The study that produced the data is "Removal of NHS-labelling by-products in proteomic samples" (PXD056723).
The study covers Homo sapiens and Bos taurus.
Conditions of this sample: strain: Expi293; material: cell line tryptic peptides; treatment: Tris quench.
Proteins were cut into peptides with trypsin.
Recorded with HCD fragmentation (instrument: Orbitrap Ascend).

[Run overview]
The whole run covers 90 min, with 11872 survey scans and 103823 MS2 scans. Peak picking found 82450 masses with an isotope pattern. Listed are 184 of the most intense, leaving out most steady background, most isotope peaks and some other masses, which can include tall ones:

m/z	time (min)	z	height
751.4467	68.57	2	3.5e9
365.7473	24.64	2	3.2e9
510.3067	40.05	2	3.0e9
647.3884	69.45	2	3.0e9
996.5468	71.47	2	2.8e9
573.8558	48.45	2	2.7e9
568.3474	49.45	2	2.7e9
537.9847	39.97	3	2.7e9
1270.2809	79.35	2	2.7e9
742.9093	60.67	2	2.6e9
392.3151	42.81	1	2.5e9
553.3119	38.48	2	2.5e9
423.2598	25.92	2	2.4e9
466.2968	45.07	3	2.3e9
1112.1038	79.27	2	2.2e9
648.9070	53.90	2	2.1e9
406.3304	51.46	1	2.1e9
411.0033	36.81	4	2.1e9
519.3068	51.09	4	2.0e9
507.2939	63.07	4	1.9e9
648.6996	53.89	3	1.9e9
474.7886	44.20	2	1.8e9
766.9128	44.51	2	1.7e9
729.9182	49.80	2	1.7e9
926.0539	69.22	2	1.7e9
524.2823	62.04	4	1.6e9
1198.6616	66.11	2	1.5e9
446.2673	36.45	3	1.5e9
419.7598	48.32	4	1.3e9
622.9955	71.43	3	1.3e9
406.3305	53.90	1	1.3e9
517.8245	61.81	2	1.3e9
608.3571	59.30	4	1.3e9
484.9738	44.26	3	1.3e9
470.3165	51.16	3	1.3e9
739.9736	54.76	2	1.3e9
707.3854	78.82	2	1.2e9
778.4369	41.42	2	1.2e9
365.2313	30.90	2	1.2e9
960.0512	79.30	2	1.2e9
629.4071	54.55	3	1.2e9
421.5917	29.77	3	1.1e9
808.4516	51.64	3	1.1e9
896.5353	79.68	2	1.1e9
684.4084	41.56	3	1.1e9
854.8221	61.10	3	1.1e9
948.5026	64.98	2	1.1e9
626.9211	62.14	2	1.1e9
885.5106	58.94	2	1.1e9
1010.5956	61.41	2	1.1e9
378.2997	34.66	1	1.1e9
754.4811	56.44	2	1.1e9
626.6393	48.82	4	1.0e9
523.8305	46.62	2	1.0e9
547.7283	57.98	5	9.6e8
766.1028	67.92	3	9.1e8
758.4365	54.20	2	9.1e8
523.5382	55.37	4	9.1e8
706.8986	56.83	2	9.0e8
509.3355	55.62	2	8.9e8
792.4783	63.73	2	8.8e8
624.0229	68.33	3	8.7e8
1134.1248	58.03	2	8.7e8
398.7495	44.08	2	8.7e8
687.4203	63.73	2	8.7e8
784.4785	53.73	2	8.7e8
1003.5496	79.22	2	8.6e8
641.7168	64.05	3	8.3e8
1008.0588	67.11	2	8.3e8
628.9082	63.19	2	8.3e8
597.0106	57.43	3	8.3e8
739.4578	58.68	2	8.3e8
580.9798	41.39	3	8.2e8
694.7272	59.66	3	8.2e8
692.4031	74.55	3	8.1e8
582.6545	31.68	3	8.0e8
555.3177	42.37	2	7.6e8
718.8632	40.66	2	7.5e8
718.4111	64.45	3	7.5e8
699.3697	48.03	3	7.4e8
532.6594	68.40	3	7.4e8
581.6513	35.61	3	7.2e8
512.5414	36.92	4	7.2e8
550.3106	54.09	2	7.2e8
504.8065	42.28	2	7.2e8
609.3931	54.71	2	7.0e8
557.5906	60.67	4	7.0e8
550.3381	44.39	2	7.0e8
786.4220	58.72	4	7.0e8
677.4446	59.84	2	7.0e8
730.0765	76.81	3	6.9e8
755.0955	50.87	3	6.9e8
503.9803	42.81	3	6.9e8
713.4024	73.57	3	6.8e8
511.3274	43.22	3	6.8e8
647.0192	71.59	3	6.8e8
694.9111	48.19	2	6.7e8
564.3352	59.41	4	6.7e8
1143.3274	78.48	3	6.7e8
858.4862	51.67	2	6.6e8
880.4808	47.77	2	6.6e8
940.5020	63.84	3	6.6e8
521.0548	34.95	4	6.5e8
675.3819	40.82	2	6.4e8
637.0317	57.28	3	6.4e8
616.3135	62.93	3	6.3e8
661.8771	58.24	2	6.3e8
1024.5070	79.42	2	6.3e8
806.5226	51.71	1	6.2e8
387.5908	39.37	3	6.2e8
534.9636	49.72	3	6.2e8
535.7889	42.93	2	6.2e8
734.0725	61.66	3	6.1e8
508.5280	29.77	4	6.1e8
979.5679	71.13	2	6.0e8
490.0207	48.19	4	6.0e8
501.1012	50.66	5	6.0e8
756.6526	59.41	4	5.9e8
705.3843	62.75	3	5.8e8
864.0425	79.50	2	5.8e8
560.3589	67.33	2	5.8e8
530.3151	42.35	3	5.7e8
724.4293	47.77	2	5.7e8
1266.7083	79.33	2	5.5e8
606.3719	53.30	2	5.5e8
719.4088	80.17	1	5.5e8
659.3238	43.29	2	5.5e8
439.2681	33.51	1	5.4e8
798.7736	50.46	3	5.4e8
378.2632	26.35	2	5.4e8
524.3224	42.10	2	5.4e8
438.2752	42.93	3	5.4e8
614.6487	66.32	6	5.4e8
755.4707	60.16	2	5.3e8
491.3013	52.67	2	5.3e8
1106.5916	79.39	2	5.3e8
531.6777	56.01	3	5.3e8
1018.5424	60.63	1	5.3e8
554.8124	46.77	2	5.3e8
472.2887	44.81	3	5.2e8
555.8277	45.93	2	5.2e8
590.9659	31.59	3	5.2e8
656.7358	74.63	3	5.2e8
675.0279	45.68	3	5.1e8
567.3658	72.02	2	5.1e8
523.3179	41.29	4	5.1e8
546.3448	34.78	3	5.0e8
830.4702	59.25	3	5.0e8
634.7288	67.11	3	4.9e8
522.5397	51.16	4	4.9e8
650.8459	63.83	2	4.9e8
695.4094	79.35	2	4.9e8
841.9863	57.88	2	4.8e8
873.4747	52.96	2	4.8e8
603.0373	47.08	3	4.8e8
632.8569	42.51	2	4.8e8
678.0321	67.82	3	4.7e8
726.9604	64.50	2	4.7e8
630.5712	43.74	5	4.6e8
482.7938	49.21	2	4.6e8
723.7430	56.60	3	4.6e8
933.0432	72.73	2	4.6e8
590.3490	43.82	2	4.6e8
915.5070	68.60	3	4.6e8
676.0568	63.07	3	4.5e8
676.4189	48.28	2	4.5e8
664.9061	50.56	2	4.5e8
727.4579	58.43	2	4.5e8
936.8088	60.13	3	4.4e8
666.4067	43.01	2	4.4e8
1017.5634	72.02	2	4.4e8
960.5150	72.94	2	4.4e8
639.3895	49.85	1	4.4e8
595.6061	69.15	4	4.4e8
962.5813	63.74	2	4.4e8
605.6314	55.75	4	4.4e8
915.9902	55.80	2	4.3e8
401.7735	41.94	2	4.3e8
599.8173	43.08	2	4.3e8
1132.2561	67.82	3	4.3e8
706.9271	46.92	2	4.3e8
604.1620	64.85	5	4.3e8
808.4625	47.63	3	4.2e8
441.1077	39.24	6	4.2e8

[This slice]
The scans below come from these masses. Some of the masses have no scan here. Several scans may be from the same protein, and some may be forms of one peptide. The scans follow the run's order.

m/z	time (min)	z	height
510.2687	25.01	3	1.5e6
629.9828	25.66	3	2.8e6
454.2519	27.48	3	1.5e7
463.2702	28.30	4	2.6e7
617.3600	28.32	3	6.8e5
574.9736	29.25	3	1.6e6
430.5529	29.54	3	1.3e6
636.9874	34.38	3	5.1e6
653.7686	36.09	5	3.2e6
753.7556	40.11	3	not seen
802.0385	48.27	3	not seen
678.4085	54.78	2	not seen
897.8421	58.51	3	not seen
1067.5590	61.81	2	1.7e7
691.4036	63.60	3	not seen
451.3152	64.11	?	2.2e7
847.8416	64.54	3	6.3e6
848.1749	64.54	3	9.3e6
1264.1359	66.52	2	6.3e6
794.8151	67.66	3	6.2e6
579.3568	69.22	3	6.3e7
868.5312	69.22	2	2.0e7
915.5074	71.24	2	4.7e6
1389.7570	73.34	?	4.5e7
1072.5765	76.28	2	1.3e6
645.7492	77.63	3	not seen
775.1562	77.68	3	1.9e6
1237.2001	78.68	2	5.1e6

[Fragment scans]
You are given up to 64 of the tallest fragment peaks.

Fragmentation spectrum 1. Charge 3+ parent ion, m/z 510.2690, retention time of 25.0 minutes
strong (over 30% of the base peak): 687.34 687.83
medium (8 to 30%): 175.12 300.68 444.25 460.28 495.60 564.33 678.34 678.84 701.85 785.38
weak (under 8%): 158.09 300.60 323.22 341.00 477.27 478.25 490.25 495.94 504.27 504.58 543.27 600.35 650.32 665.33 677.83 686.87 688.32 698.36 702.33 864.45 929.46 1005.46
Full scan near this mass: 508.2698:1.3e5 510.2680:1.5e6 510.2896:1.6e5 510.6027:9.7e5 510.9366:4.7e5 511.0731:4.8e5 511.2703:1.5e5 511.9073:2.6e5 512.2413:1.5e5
Peak assignments: 175.12 y1 +R; 444.25 y4 +PTA; 600.35 y5 +R; 300.68 y5++; 564.33 b3 +(+304.21)-TTG; 929.46 b6 +YSD; 543.27 b7++ +R; 677.83 b10++ +PTA; 158.09 y1-NH3; 698.36 y6-NH3; 785.38 y7-NH3; 1005.46 y9-NH3; 504.27 precursor-H2O+++; 678.34 b10++ iso1; 678.84 b10++ iso2
Possible peptides: {"(+304.21)-TTGYSDRPTAR": "90%"}

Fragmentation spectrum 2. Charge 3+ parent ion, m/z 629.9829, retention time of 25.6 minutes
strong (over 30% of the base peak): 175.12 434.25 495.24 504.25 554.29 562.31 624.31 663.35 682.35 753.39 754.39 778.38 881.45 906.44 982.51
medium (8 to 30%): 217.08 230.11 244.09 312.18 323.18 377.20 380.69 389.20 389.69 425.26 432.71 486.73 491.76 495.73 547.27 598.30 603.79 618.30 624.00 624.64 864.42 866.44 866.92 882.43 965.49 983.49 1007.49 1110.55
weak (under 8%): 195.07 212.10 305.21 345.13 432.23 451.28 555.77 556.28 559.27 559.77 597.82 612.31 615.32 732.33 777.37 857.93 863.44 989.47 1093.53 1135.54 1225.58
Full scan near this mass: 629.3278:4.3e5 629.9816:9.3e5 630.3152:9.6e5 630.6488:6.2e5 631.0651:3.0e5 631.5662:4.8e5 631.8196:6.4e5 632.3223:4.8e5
Peak assignments: 175.12 y1 +R; 312.18 y2 +H; 425.26 y3 +L; 554.29 y4 +E; 682.35 y5 +Q; 753.39 y6 +A; 377.20 y6++; 881.45 y7 +Q; 982.51 y8 +T; 491.76 y8++; 1110.55 y9 +Q; 555.77 y9++; 1225.58 y10 +D; 434.25 b1 +(+304.21)-E; 562.31 b2 +Q; 663.35 b3 +T; 778.38 b4 +D; 906.44 b5 +Q; 1007.49 b6 +T; 1135.54 b7 +Q; 863.44 y7-H2O; 864.42 y7-NH3; 432.23 y7-H2O++; 432.71 y7-NH3++; 1093.53 y9-NH3; 547.27 y9-NH3++; 989.47 b6-H2O; 624.31 precursor-NH3+++; 212.10 internal QT-H2O; 217.08 internal TD; 230.11 internal QT; 244.09 internal DQ; 345.13 internal QTD; 305.21 tag ion; 556.28 y9++ iso1
Possible peptides: {"(+304.21)-EQTDQTQAQELHR": "99%"}

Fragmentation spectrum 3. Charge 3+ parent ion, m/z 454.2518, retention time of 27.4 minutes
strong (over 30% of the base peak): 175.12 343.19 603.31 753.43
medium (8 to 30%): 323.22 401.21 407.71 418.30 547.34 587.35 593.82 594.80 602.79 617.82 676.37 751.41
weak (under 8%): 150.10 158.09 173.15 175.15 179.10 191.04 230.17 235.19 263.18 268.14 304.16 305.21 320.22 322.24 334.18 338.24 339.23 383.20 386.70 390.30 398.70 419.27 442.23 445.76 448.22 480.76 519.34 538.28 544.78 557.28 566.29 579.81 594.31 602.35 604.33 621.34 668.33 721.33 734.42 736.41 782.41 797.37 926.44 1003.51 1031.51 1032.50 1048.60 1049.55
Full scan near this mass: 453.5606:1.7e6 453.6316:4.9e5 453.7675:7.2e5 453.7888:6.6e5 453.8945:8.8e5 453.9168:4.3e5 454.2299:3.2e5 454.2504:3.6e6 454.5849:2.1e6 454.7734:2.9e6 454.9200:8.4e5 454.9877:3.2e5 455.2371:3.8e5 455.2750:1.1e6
Peak assignments: 175.12 y1 +R; 304.16 y2 +E; 401.21 y3 +P; 343.19 y5++ +QR; 407.71 y6++ +E; 418.30 b1 +(+304.21)-L; 547.34 b2 +E; 676.37 b3 +E; 480.76 b5++ +QR; 593.82 b7++ +PE; 158.09 y1-NH3; 383.20 y3-H2O; 334.18 y5-H2O++; 797.37 y6-NH3; 398.70 y6-H2O++; 926.44 y7-NH3; 390.30 a1; 519.34 a2; 305.21 tag ion
Possible peptides: {"(+304.21)-LEEQRPER": "98%"}

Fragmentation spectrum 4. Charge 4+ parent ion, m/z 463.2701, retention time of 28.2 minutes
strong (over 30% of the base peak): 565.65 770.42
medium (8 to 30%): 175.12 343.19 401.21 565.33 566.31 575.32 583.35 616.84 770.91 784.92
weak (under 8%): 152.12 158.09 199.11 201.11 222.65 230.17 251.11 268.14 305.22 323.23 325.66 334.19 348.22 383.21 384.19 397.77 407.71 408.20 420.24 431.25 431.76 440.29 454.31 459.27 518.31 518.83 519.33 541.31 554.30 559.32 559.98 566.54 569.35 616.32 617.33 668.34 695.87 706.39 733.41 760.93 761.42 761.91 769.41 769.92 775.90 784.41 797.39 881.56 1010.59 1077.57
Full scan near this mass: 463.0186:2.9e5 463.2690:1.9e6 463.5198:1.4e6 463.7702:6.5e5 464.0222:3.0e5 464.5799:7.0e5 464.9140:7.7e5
Against scan 3, this peptide measures about 489.32 Da heavier. Recurring here: scan 3's y1, y3, y5++ and y6++.
Peak assignments: 175.12 y1 +R; 401.21 y3 +PE; 201.11 y3++; 343.19 y5++ +QR; 407.71 y6++ +E; 397.77 b2++ +(+304.21)-GK(+304.21); 454.31 b3++ +L; 518.83 b4++ +E; 583.35 b5++ +E; 559.32 b9+++; 158.09 y1-NH3; 384.19 y3-NH3; 668.34 y5-NH3; 334.19 y5-H2O++; 797.39 y6-NH3
Possible peptides: {"(+304.21)-GK(+304.21)LEEQRPER": "99%"}

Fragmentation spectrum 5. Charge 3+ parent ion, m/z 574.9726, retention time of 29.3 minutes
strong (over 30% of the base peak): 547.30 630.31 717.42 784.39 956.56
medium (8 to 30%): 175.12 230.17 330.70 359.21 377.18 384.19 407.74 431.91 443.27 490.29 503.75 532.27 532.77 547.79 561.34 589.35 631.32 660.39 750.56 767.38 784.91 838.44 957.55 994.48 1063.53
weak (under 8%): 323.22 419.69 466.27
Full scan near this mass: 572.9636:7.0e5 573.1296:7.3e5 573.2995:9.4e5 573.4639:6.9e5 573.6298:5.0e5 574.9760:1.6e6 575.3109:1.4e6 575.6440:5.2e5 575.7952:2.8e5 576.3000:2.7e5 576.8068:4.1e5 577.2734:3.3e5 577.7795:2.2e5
Peak assignments: 175.12 y1 +R; 377.18 y3 +SD; 630.31 y6 +PGV; 767.38 y7 +H; 384.19 y7++; 503.75 y10++ +PAA; 1063.53 y11 +G; 532.27 y11++; 490.29 b3 +(+304.21)-GAG; 589.35 b4 +V; 660.39 b5 +A; 717.42 b6 +G; 956.56 b9 +PAA; 547.30 b10++ +H
Possible peptides: {"(+304.21)-GAGVAGPAAHPGVSDR": "90%"}

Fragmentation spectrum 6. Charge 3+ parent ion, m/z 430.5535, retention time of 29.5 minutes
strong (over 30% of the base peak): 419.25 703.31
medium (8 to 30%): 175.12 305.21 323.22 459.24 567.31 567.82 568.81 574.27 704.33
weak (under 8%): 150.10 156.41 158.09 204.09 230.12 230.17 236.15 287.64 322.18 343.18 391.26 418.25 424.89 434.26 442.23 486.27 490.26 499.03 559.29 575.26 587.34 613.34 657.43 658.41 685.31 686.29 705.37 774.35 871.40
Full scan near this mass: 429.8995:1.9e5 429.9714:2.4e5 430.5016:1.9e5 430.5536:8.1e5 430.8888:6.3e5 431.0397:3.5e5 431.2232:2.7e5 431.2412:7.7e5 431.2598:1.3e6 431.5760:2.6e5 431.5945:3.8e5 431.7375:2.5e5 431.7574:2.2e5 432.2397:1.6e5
Peak assignments: 175.12 y1 +R; 322.18 y2 +F; 459.24 y3 +H; 230.12 y3++; 574.27 y4 +D; 287.64 y4++; 703.31 y5 +E; 774.35 y6 +A; 871.40 y7 +P; 419.25 b1 +(+304.21)-N; 587.34 b3 +PA; 158.09 y1-NH3; 685.31 y5-H2O; 391.26 a1; 305.21 tag ion
Possible peptides: {"(+304.21)-NPAEDHFR": "99%"}

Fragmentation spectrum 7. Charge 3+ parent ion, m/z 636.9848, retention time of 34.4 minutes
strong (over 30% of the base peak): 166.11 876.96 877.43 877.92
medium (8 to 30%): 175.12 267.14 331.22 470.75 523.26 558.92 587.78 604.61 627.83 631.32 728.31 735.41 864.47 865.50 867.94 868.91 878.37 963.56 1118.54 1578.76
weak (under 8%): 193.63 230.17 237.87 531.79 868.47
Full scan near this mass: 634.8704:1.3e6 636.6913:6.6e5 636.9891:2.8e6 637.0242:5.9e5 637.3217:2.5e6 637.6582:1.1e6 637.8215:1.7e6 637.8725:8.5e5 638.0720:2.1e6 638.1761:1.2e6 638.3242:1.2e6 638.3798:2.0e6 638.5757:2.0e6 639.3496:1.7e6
Peak assignments: 175.12 y1 +R; 331.22 y2 +R; 166.11 y2++; 267.14 y4++ +SD; 523.26 y9++; 587.78 y10++ +E; 735.41 b4; 864.47 b5 +E; 1578.76 b12; 867.94 b13++ +R; 631.32 precursor-NH3+++
Possible peptides: {"(+304.21)-TLTDEVNSPDSDRR": "90%"}

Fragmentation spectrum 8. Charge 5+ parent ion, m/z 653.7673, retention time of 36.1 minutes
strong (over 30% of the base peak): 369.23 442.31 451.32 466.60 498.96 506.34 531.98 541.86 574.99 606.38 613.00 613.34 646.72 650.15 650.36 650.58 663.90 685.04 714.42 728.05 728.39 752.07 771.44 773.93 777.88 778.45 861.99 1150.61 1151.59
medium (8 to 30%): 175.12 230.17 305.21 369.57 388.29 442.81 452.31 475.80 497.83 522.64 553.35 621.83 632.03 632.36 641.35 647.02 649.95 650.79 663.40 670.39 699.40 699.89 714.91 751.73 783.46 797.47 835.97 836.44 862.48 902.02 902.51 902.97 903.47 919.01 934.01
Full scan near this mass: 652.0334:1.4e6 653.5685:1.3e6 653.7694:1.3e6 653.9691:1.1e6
Peak assignments: 451.32 y1 +K(+304.21); 442.31 y2++ +K(+304.21); 506.34 y3++ +Q; 541.86 y4++ +A; 606.38 y5++ +E; 663.90 y6++ +D; 714.42 y7++ +T; 771.44 y8++ +N; 835.97 y9++ +E; 934.01 y11++ +PV; 553.35 b4++; 369.23 b4+++; 699.40 b6++ +YE; 466.60 b6+++; 498.96 b7+++ +P; 797.47 b8++ +V; 531.98 b8+++; 861.99 b9++ +E; 574.99 b9+++; 919.01 b10++ +N; 613.00 b10+++; 685.04 b12+++ +TD; 728.05 b13+++ +E; 751.73 b14+++ +A; 497.83 y3-NH3++; 305.21 tag ion; 752.07 b14+++ iso1
Possible peptides: {"(+304.21)-RK(+304.21)PDYEPVENTDEAQK(+304.21)K(+304.21) picked at isotope +1": "99%"}

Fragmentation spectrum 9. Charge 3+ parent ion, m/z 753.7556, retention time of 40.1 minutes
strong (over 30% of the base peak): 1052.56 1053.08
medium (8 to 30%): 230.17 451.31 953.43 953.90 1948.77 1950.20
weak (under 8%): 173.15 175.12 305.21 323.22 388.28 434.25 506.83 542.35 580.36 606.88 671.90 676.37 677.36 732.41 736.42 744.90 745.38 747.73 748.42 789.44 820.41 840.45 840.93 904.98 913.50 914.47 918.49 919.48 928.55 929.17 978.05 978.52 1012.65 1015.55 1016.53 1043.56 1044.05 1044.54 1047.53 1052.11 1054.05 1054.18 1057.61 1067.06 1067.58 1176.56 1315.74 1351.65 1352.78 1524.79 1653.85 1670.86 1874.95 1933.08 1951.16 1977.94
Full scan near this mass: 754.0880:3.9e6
Peak assignments: 451.31 y1 +K(+304.21); 580.36 y2 +E; 1012.65 y3 +K(+304.21); 506.83 y3++; 542.35 y4++ +A; 606.88 y5++ +E; 913.50 y12++; 434.25 b1 +(+304.21)-E; 676.37 b5; 789.44 b6 +I; 918.49 b7 +E; 1047.53 b8 +E; 1176.56 b9 +E; 840.45 b11++ +AK(+304.21); 904.98 b12++ +E; 305.21 tag ion
Possible peptides: {"(+304.21)-EGGGAIEEEAK(+304.21)EK(+304.21)": "90%"}

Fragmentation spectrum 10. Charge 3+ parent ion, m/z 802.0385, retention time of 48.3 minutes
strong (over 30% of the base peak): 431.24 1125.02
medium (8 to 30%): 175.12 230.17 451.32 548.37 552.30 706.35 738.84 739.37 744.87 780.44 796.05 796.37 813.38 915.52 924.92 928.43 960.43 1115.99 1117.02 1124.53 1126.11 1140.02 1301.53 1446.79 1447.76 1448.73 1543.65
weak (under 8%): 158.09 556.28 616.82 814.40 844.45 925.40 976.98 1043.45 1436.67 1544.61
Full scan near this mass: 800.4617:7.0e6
Peak assignments: 175.12 y1 +R; 556.28 y4 +AYF; 813.38 y6 +QE; 928.43 y7 +D; 1043.45 y8 +D; 1301.53 y10 +EE; 1543.65 y12 +IE; 431.24 b5++; 552.30 b7++ +IE; 616.82 b8++ +E; 738.84 b10++ +ED; 796.37 b11++ +D; 924.92 b13++ +QE; 960.43 b14++ +A; 158.09 y1-NH3; 844.45 b5-NH3; 796.05 precursor-H2O+++
Possible peptides: {"(+304.21)-GIRDDIEEEDDQEAYFR": "99%"}

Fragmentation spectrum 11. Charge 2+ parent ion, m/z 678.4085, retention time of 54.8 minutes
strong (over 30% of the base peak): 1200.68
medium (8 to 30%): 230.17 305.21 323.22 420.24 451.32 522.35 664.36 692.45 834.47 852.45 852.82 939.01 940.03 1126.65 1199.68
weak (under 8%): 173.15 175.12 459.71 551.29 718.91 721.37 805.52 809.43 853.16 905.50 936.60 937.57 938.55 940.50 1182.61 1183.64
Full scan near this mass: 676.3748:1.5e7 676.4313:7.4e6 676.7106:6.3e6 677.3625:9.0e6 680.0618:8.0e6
Peak assignments: 451.32 y1 +K(+304.21); 522.35 y2 +A; 692.45 y4 +GI; 420.24 b1 +(+304.21)-D; 664.36 b3 +MI; 721.37 b4 +G; 834.47 b5 +I; 905.50 b6 +A; 305.21 tag ion
Possible peptides: {"(+304.21)-DMIGIAK(+304.21)": "99%"}

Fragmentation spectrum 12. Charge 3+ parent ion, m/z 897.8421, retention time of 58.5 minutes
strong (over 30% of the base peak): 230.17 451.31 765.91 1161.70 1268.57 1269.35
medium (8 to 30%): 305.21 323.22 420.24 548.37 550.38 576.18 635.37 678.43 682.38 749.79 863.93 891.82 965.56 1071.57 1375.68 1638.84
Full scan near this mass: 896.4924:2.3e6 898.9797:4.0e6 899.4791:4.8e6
Peak assignments: 451.31 y1 +K(+304.21); 550.38 y2 +V; 678.43 y3 +Q; 1161.70 y8; 420.24 b1 +(+304.21)-D; 765.91 b8++; 1071.57 b14++; 635.37 internal DSK(+304.21); 305.21 tag ion
Possible peptides: {"(+304.21)-DVYVDSK(+304.21)DPVSSLQVK(+304.21)": "90%"}

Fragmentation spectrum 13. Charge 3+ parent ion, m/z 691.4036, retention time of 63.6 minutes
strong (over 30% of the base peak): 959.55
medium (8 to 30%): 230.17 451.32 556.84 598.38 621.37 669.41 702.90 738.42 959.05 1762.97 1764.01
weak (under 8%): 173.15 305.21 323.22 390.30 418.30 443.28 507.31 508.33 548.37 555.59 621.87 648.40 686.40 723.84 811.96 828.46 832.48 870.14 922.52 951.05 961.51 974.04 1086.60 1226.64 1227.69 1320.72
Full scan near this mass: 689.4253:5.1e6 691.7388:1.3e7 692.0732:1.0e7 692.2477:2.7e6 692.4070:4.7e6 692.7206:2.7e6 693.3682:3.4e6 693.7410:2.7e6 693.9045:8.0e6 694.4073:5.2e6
Peak assignments: none made
Possible peptides: none found

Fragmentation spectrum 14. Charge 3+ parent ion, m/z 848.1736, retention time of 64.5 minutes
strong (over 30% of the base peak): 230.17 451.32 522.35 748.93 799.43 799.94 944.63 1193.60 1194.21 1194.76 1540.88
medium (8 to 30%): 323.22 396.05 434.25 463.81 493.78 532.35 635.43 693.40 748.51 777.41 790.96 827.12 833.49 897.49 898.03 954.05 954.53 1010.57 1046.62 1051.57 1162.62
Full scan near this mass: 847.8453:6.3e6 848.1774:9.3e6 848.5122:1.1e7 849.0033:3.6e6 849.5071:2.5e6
Peak assignments: 451.32 y1 +K(+304.21); 522.35 y2 +A; 635.43 y3 +L; 748.51 y4 +L; 944.63 y6 +PV; 434.25 b1 +(+304.21)-E; 748.93 b8++; 799.43 b9++ +T; 897.49 b11++ +PV; 954.05 b12++ +L; 1010.57 b13++ +L
Possible peptides: {"(+304.21)-ESATEEK(+304.21)LTPVLLAK(+304.21) picked at isotope +1": "99%"}

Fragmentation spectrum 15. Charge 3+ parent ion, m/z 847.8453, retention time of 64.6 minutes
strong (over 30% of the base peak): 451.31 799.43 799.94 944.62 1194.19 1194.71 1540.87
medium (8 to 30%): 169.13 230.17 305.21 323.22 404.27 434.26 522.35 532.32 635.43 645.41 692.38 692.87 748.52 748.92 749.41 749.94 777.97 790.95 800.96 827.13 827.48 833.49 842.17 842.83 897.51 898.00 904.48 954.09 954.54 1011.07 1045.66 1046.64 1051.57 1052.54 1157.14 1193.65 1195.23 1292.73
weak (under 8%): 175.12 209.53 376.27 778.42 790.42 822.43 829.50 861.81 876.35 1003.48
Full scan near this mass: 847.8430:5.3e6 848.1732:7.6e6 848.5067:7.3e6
Peak assignments: 451.31 y1 +K(+304.21); 522.35 y2 +A; 635.43 y3 +L; 748.52 y4 +L; 944.62 y6 +PV; 434.26 b1 +(+304.21)-E; 822.43 b5; 692.38 b7++ +EK(+304.21); 748.92 b8++ +L; 799.43 b9++ +T; 897.51 b11++ +PV; 790.95 b9-NH3++; 842.17 precursor-NH3+++; 305.21 tag ion
Possible peptides: {"(+304.21)-ESATEEK(+304.21)LTPVLLAK(+304.21)": "99%"}

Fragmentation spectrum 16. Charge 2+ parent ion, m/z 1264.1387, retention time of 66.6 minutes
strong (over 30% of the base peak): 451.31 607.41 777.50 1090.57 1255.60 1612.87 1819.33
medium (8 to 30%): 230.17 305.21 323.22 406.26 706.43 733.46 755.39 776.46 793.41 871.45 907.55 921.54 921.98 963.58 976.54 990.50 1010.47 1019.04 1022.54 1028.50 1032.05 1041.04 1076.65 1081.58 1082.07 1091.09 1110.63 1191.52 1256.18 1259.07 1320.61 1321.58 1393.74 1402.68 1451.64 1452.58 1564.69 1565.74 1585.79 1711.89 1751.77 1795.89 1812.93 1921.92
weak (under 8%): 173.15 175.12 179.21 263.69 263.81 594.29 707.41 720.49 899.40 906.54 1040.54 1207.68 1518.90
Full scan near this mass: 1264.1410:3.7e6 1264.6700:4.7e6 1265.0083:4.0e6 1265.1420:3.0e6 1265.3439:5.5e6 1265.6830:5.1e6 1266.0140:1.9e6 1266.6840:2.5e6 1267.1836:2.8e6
Peak assignments: 451.31 y1 +K(+304.21); 607.41 y3 +GV; 720.49 y4 +L; 777.50 y5 +G; 906.54 y6 +E; 963.58 y7 +G; 1076.65 y8 +L; 1207.68 y9 +M; 406.26 b1 +(+304.21)-T; 755.39 b4 +GYE; 1028.50 b7 +SGE; 1191.52 b8 +Y; 1320.61 b9 +E; 1451.64 b10 +M; 1564.69 b11 +L; 1010.47 b7-H2O; 1255.60 precursor-NH3++; 305.21 tag ion
Possible peptides: {"(+304.21)-TGYESGEYEMLGEGLGVK(+304.21)": "99%"}

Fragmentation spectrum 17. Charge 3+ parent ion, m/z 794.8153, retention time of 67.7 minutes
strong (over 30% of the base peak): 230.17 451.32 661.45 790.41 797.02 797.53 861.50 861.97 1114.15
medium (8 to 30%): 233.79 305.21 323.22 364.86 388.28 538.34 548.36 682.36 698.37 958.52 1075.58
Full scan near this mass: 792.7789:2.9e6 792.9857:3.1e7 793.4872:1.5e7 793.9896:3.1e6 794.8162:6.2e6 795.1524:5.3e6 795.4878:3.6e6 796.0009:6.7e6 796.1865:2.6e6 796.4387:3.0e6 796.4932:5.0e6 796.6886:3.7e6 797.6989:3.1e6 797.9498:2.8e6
Peak assignments: 451.32 y1 +K(+304.21); 661.45 y3 +PL; 797.02 y9++; 790.41 b4; 958.52 b6 +PA; 861.50 b10++
Possible peptides: {"(+304.21)-EQIDPALFAK(+304.21)PLK(+304.21)": "90%"}

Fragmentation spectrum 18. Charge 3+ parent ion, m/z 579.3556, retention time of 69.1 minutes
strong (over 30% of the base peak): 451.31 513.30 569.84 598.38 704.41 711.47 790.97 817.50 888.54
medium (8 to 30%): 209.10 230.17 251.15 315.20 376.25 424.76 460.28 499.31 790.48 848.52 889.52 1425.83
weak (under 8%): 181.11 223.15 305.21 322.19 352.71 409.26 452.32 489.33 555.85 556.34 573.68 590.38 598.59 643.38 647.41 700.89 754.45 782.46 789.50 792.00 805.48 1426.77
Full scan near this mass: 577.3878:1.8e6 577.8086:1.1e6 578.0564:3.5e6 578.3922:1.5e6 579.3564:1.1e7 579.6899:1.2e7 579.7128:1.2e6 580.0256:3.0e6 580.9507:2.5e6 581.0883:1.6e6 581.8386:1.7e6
Peak assignments: 451.31 y1 +K(+304.21); 598.38 y2 +F; 711.47 y3 +L; 848.52 y4 +H; 424.76 y4++; 460.28 y5++ +A; 376.25 b1 +(+304.21)-A; 489.33 b2 +L; 590.38 b3 +T; 647.41 b4 +G; 704.41 b5 +G; 817.50 b6 +I; 888.54 b7 +A; 513.30 b8++ +H; 569.84 b9++ +L; 643.38 b10++ +F; 789.50 a6; 573.68 precursor-NH3+++; 181.11 internal AH-CO; 209.10 internal AH; 223.15 internal HL-CO; 251.15 internal HL; 322.19 internal IAH; 305.21 tag ion
Possible peptides: {"(+304.21)-ALTGGIAHLFK(+304.21)": "99%"}

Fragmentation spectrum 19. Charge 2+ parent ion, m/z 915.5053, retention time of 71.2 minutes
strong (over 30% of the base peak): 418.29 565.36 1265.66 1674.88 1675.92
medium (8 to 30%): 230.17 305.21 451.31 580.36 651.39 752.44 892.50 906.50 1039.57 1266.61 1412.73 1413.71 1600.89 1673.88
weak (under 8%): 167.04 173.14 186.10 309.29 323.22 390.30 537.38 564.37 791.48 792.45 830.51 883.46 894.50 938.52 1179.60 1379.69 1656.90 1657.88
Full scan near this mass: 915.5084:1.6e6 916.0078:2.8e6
Peak assignments: 451.31 y1 +K(+304.21); 580.36 y2 +E; 651.39 y3 +A; 752.44 y4 +T; 938.52 y5 +W; 1039.57 y6 +T; 1265.66 y8 +PE; 1412.73 y9 +F; 418.29 b1 +(+304.21)-L; 565.36 b2 +F; 892.50 b5 +PET; 1379.69 b9; 390.30 a1; 906.50 precursor-H2O++; 305.21 tag ion
Possible peptides: {"(+304.21)-LFPETWTAEK(+304.21)": "99%"}

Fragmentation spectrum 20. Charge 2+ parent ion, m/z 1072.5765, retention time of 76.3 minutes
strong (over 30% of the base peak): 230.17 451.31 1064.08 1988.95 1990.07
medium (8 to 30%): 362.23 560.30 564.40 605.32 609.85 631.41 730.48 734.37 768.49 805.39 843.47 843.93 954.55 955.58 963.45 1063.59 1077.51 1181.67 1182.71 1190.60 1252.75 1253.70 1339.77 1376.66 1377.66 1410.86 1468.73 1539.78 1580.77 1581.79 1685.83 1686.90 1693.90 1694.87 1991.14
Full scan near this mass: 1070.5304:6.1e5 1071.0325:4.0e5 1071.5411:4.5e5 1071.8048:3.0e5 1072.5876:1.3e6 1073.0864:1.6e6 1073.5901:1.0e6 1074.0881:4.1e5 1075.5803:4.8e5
Peak assignments: 451.31 y1 +K(+304.21); 564.40 y2 +I; 768.49 y4 +GF; 1252.75 y9; 1339.77 y10 +S; 605.32 b3 +(+304.21)-GQD; 734.37 b4 +E; 805.39 b5 +A; 1077.51 b9; 1190.60 b10 +I; 1376.66 b11 +W; 1580.77 b13 +GF; 1063.59 precursor-H2O++; 1064.08 precursor-NH3++; 1377.66 b11 iso1
Possible peptides: {"(+304.21)-GQDEASAGGIWGFIK(+304.21)": "50%", "(+304.21)-GQDEASAGGLWGFIK(+304.21)": "50%"}
The sequence fits with Ile and with Leu.

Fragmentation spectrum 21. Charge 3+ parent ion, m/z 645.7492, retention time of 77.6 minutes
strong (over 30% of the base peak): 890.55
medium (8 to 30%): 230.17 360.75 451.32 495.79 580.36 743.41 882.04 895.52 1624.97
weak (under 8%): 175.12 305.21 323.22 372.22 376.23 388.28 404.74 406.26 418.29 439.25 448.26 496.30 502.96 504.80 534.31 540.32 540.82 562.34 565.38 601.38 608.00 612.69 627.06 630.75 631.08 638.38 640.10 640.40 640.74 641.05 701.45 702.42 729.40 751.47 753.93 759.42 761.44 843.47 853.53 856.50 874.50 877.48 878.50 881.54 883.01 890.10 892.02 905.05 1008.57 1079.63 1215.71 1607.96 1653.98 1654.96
Peak assignments: 175.12 y1 +R; 360.75 y3++ +K(+304.21)L; 701.45 y9++; 406.26 b1 +(+304.21)-T; 534.31 b2 +Q; 761.44 b4 +LN; 1215.71 b8; 743.41 b4-H2O; 856.50 b5-H2O; 305.21 tag ion
Possible peptides: {"(+304.21)-TQLNLLLDK(+304.21)LR": "85%"}

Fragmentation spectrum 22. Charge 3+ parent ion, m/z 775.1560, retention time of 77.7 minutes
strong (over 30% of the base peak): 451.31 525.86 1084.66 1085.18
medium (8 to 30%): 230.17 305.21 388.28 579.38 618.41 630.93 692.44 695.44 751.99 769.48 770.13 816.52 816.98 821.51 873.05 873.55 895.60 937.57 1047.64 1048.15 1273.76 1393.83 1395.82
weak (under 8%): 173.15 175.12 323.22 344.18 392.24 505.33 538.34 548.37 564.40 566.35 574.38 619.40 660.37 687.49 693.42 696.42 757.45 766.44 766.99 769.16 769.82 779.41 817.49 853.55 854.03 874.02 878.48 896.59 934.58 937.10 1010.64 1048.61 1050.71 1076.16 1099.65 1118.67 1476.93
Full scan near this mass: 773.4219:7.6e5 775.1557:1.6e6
Peak assignments: 451.31 y1 +K(+304.21); 579.38 y2 +Q; 821.51 y4 +EL; 934.58 y5 +L; 1273.76 y8 +PLE; 853.55 y9++ +K(+304.21); 392.24 b1 +(+304.21)-S; 505.33 b2 +L; 618.41 b3 +L; 1050.71 b4 +K(+304.21); 525.86 b4++; 574.38 b5++ +P; 630.93 b6++ +L; 695.44 b7++ +E; 751.99 b8++ +L; 816.52 b9++ +E; 873.05 b10++ +L; 937.10 b11++ +Q; 769.16 precursor-H2O+++; 769.48 precursor-NH3+++; 305.21 tag ion
Possible peptides: {"(+304.21)-SLLK(+304.21)PLELELQK(+304.21)": "99%"}

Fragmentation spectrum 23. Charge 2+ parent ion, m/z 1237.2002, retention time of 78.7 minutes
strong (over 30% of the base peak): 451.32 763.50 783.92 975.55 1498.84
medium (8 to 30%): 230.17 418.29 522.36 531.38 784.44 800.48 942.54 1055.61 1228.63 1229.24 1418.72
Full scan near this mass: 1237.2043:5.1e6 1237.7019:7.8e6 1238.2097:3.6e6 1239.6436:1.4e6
Peak assignments: 451.32 y1 +K(+304.21); 522.36 y2 +A; 763.50 y5 +GAL; 418.29 b1 +(+304.21)-L; 531.38 b2 +L; 800.48 b5 +GPD; 1498.84 b12
Possible peptides: {"(+304.21)-LLGPDAAINLTDPDGALAK(+304.21)": "90%"}

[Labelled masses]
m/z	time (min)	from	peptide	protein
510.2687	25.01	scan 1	(+304.21)-TTGYSDRPTAR	ARFGAP3
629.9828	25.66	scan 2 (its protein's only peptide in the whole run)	(+304.21)-EQTDQTQAQELHR	METTL15 (rests on one peptide)
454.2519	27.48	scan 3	(+304.21)-LEEQRPER	TPT1 (or a close relative)
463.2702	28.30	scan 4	(+304.21)-GK(+304.21)LEEQRPER	TPT1
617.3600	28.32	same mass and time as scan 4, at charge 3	(+304.21)-GK(+304.21)LEEQRPER	TPT1
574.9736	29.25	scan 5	(+304.21)-GAGVAGPAAHPGVSDR	GXYLT1
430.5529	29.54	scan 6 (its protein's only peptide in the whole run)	(+304.21)-NPAEDHFR	CDKAL1 (rests on one peptide)
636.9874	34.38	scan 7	(+304.21)-TLTDEVNSPDSDRR	SMARCC2
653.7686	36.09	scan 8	(+304.21)-RK(+304.21)PDYEPVENTDEAQK(+304.21)K(+304.21) picked at isotope +1	ARFGAP3
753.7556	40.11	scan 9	(+304.21)-EGGGAIEEEAK(+304.21)EK(+304.21)	SMARCC2
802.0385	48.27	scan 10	(+304.21)-GIRDDIEEEDDQEAYFR	DDX42
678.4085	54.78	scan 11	(+304.21)-DMIGIAK(+304.21)	DDX42
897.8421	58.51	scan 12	(+304.21)-DVYVDSK(+304.21)DPVSSLQVK(+304.21)	NDUFAF4
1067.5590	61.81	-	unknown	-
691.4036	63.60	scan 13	unknown	-
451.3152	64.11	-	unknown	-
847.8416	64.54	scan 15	(+304.21)-ESATEEK(+304.21)LTPVLLAK(+304.21)	DCTN2
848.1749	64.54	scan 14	(+304.21)-ESATEEK(+304.21)LTPVLLAK(+304.21) picked at isotope +1	DCTN2
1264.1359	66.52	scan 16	(+304.21)-TGYESGEYEMLGEGLGVK(+304.21)	DCTN2
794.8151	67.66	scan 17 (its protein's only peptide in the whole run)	(+304.21)-EQIDPALFAK(+304.21)PLK(+304.21)	SDE2 (rests on one peptide)
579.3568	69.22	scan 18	(+304.21)-ALTGGIAHLFK(+304.21)	DLD
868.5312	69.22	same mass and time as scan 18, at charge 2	(+304.21)-ALTGGIAHLFK(+304.21)	DLD
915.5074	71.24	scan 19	(+304.21)-LFPETWTAEK(+304.21)	NDUFAF4
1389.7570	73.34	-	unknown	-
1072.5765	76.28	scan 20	(+304.21)-GQDEASAGGIWGFIK(+304.21) (I or L uncertain)	PRRC1
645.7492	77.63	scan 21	(+304.21)-TQLNLLLDK(+304.21)LR	MYO6
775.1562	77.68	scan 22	(+304.21)-SLLK(+304.21)PLELELQK(+304.21)	GXYLT1
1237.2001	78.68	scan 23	(+304.21)-LLGPDAAINLTDPDGALAK(+304.21)	DCTN2

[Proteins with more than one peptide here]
- Scans 1 and 8: 2 peptides of ADP-ribosylation factor GTPase-activating protein 3 (ARFGAP3, Q9NP61). These scans cover residues 393-420 of its 516 residues.
- Scans 3 and 4: 2 peptides of Translationally-controlled tumor protein (TPT1, P13693). These scans cover residues 101-110 of its 172 residues. 1 of the peptides could also come from a close relative.
- Scans 5 and 22: 2 peptides of Glucoside xylosyltransferase 1 (GXYLT1, Q4G148). These scans cover residues 59-74 and 397-408 of its 440 residues.
- Scans 7 and 9: 2 peptides of SWI/SNF complex subunit SMARCC2 (SMARCC2, Q8TAQ2). These scans cover residues 276-289 and 777-789 of its 1214 residues.
- Scans 10 and 11: 2 peptides of ATP-dependent RNA helicase DDX42 (DDX42, Q86XP3). These scans cover residues 146-162 and 292-298 of its 938 residues.
- Scans 12 and 19: 2 peptides of NADH dehydrogenase [ubiquinone] 1 alpha subcomplex assembly factor 4 (NDUFAF4, Q9P032). These scans cover residues 67-82 and 128-137 of its 175 residues.
- Scans 14, 15, 16 and 23: 3 peptides of Dynactin subunit 2 (DCTN2, Q13561). These scans cover residues 79-96, 126-140 and 157-175 of its 401 residues.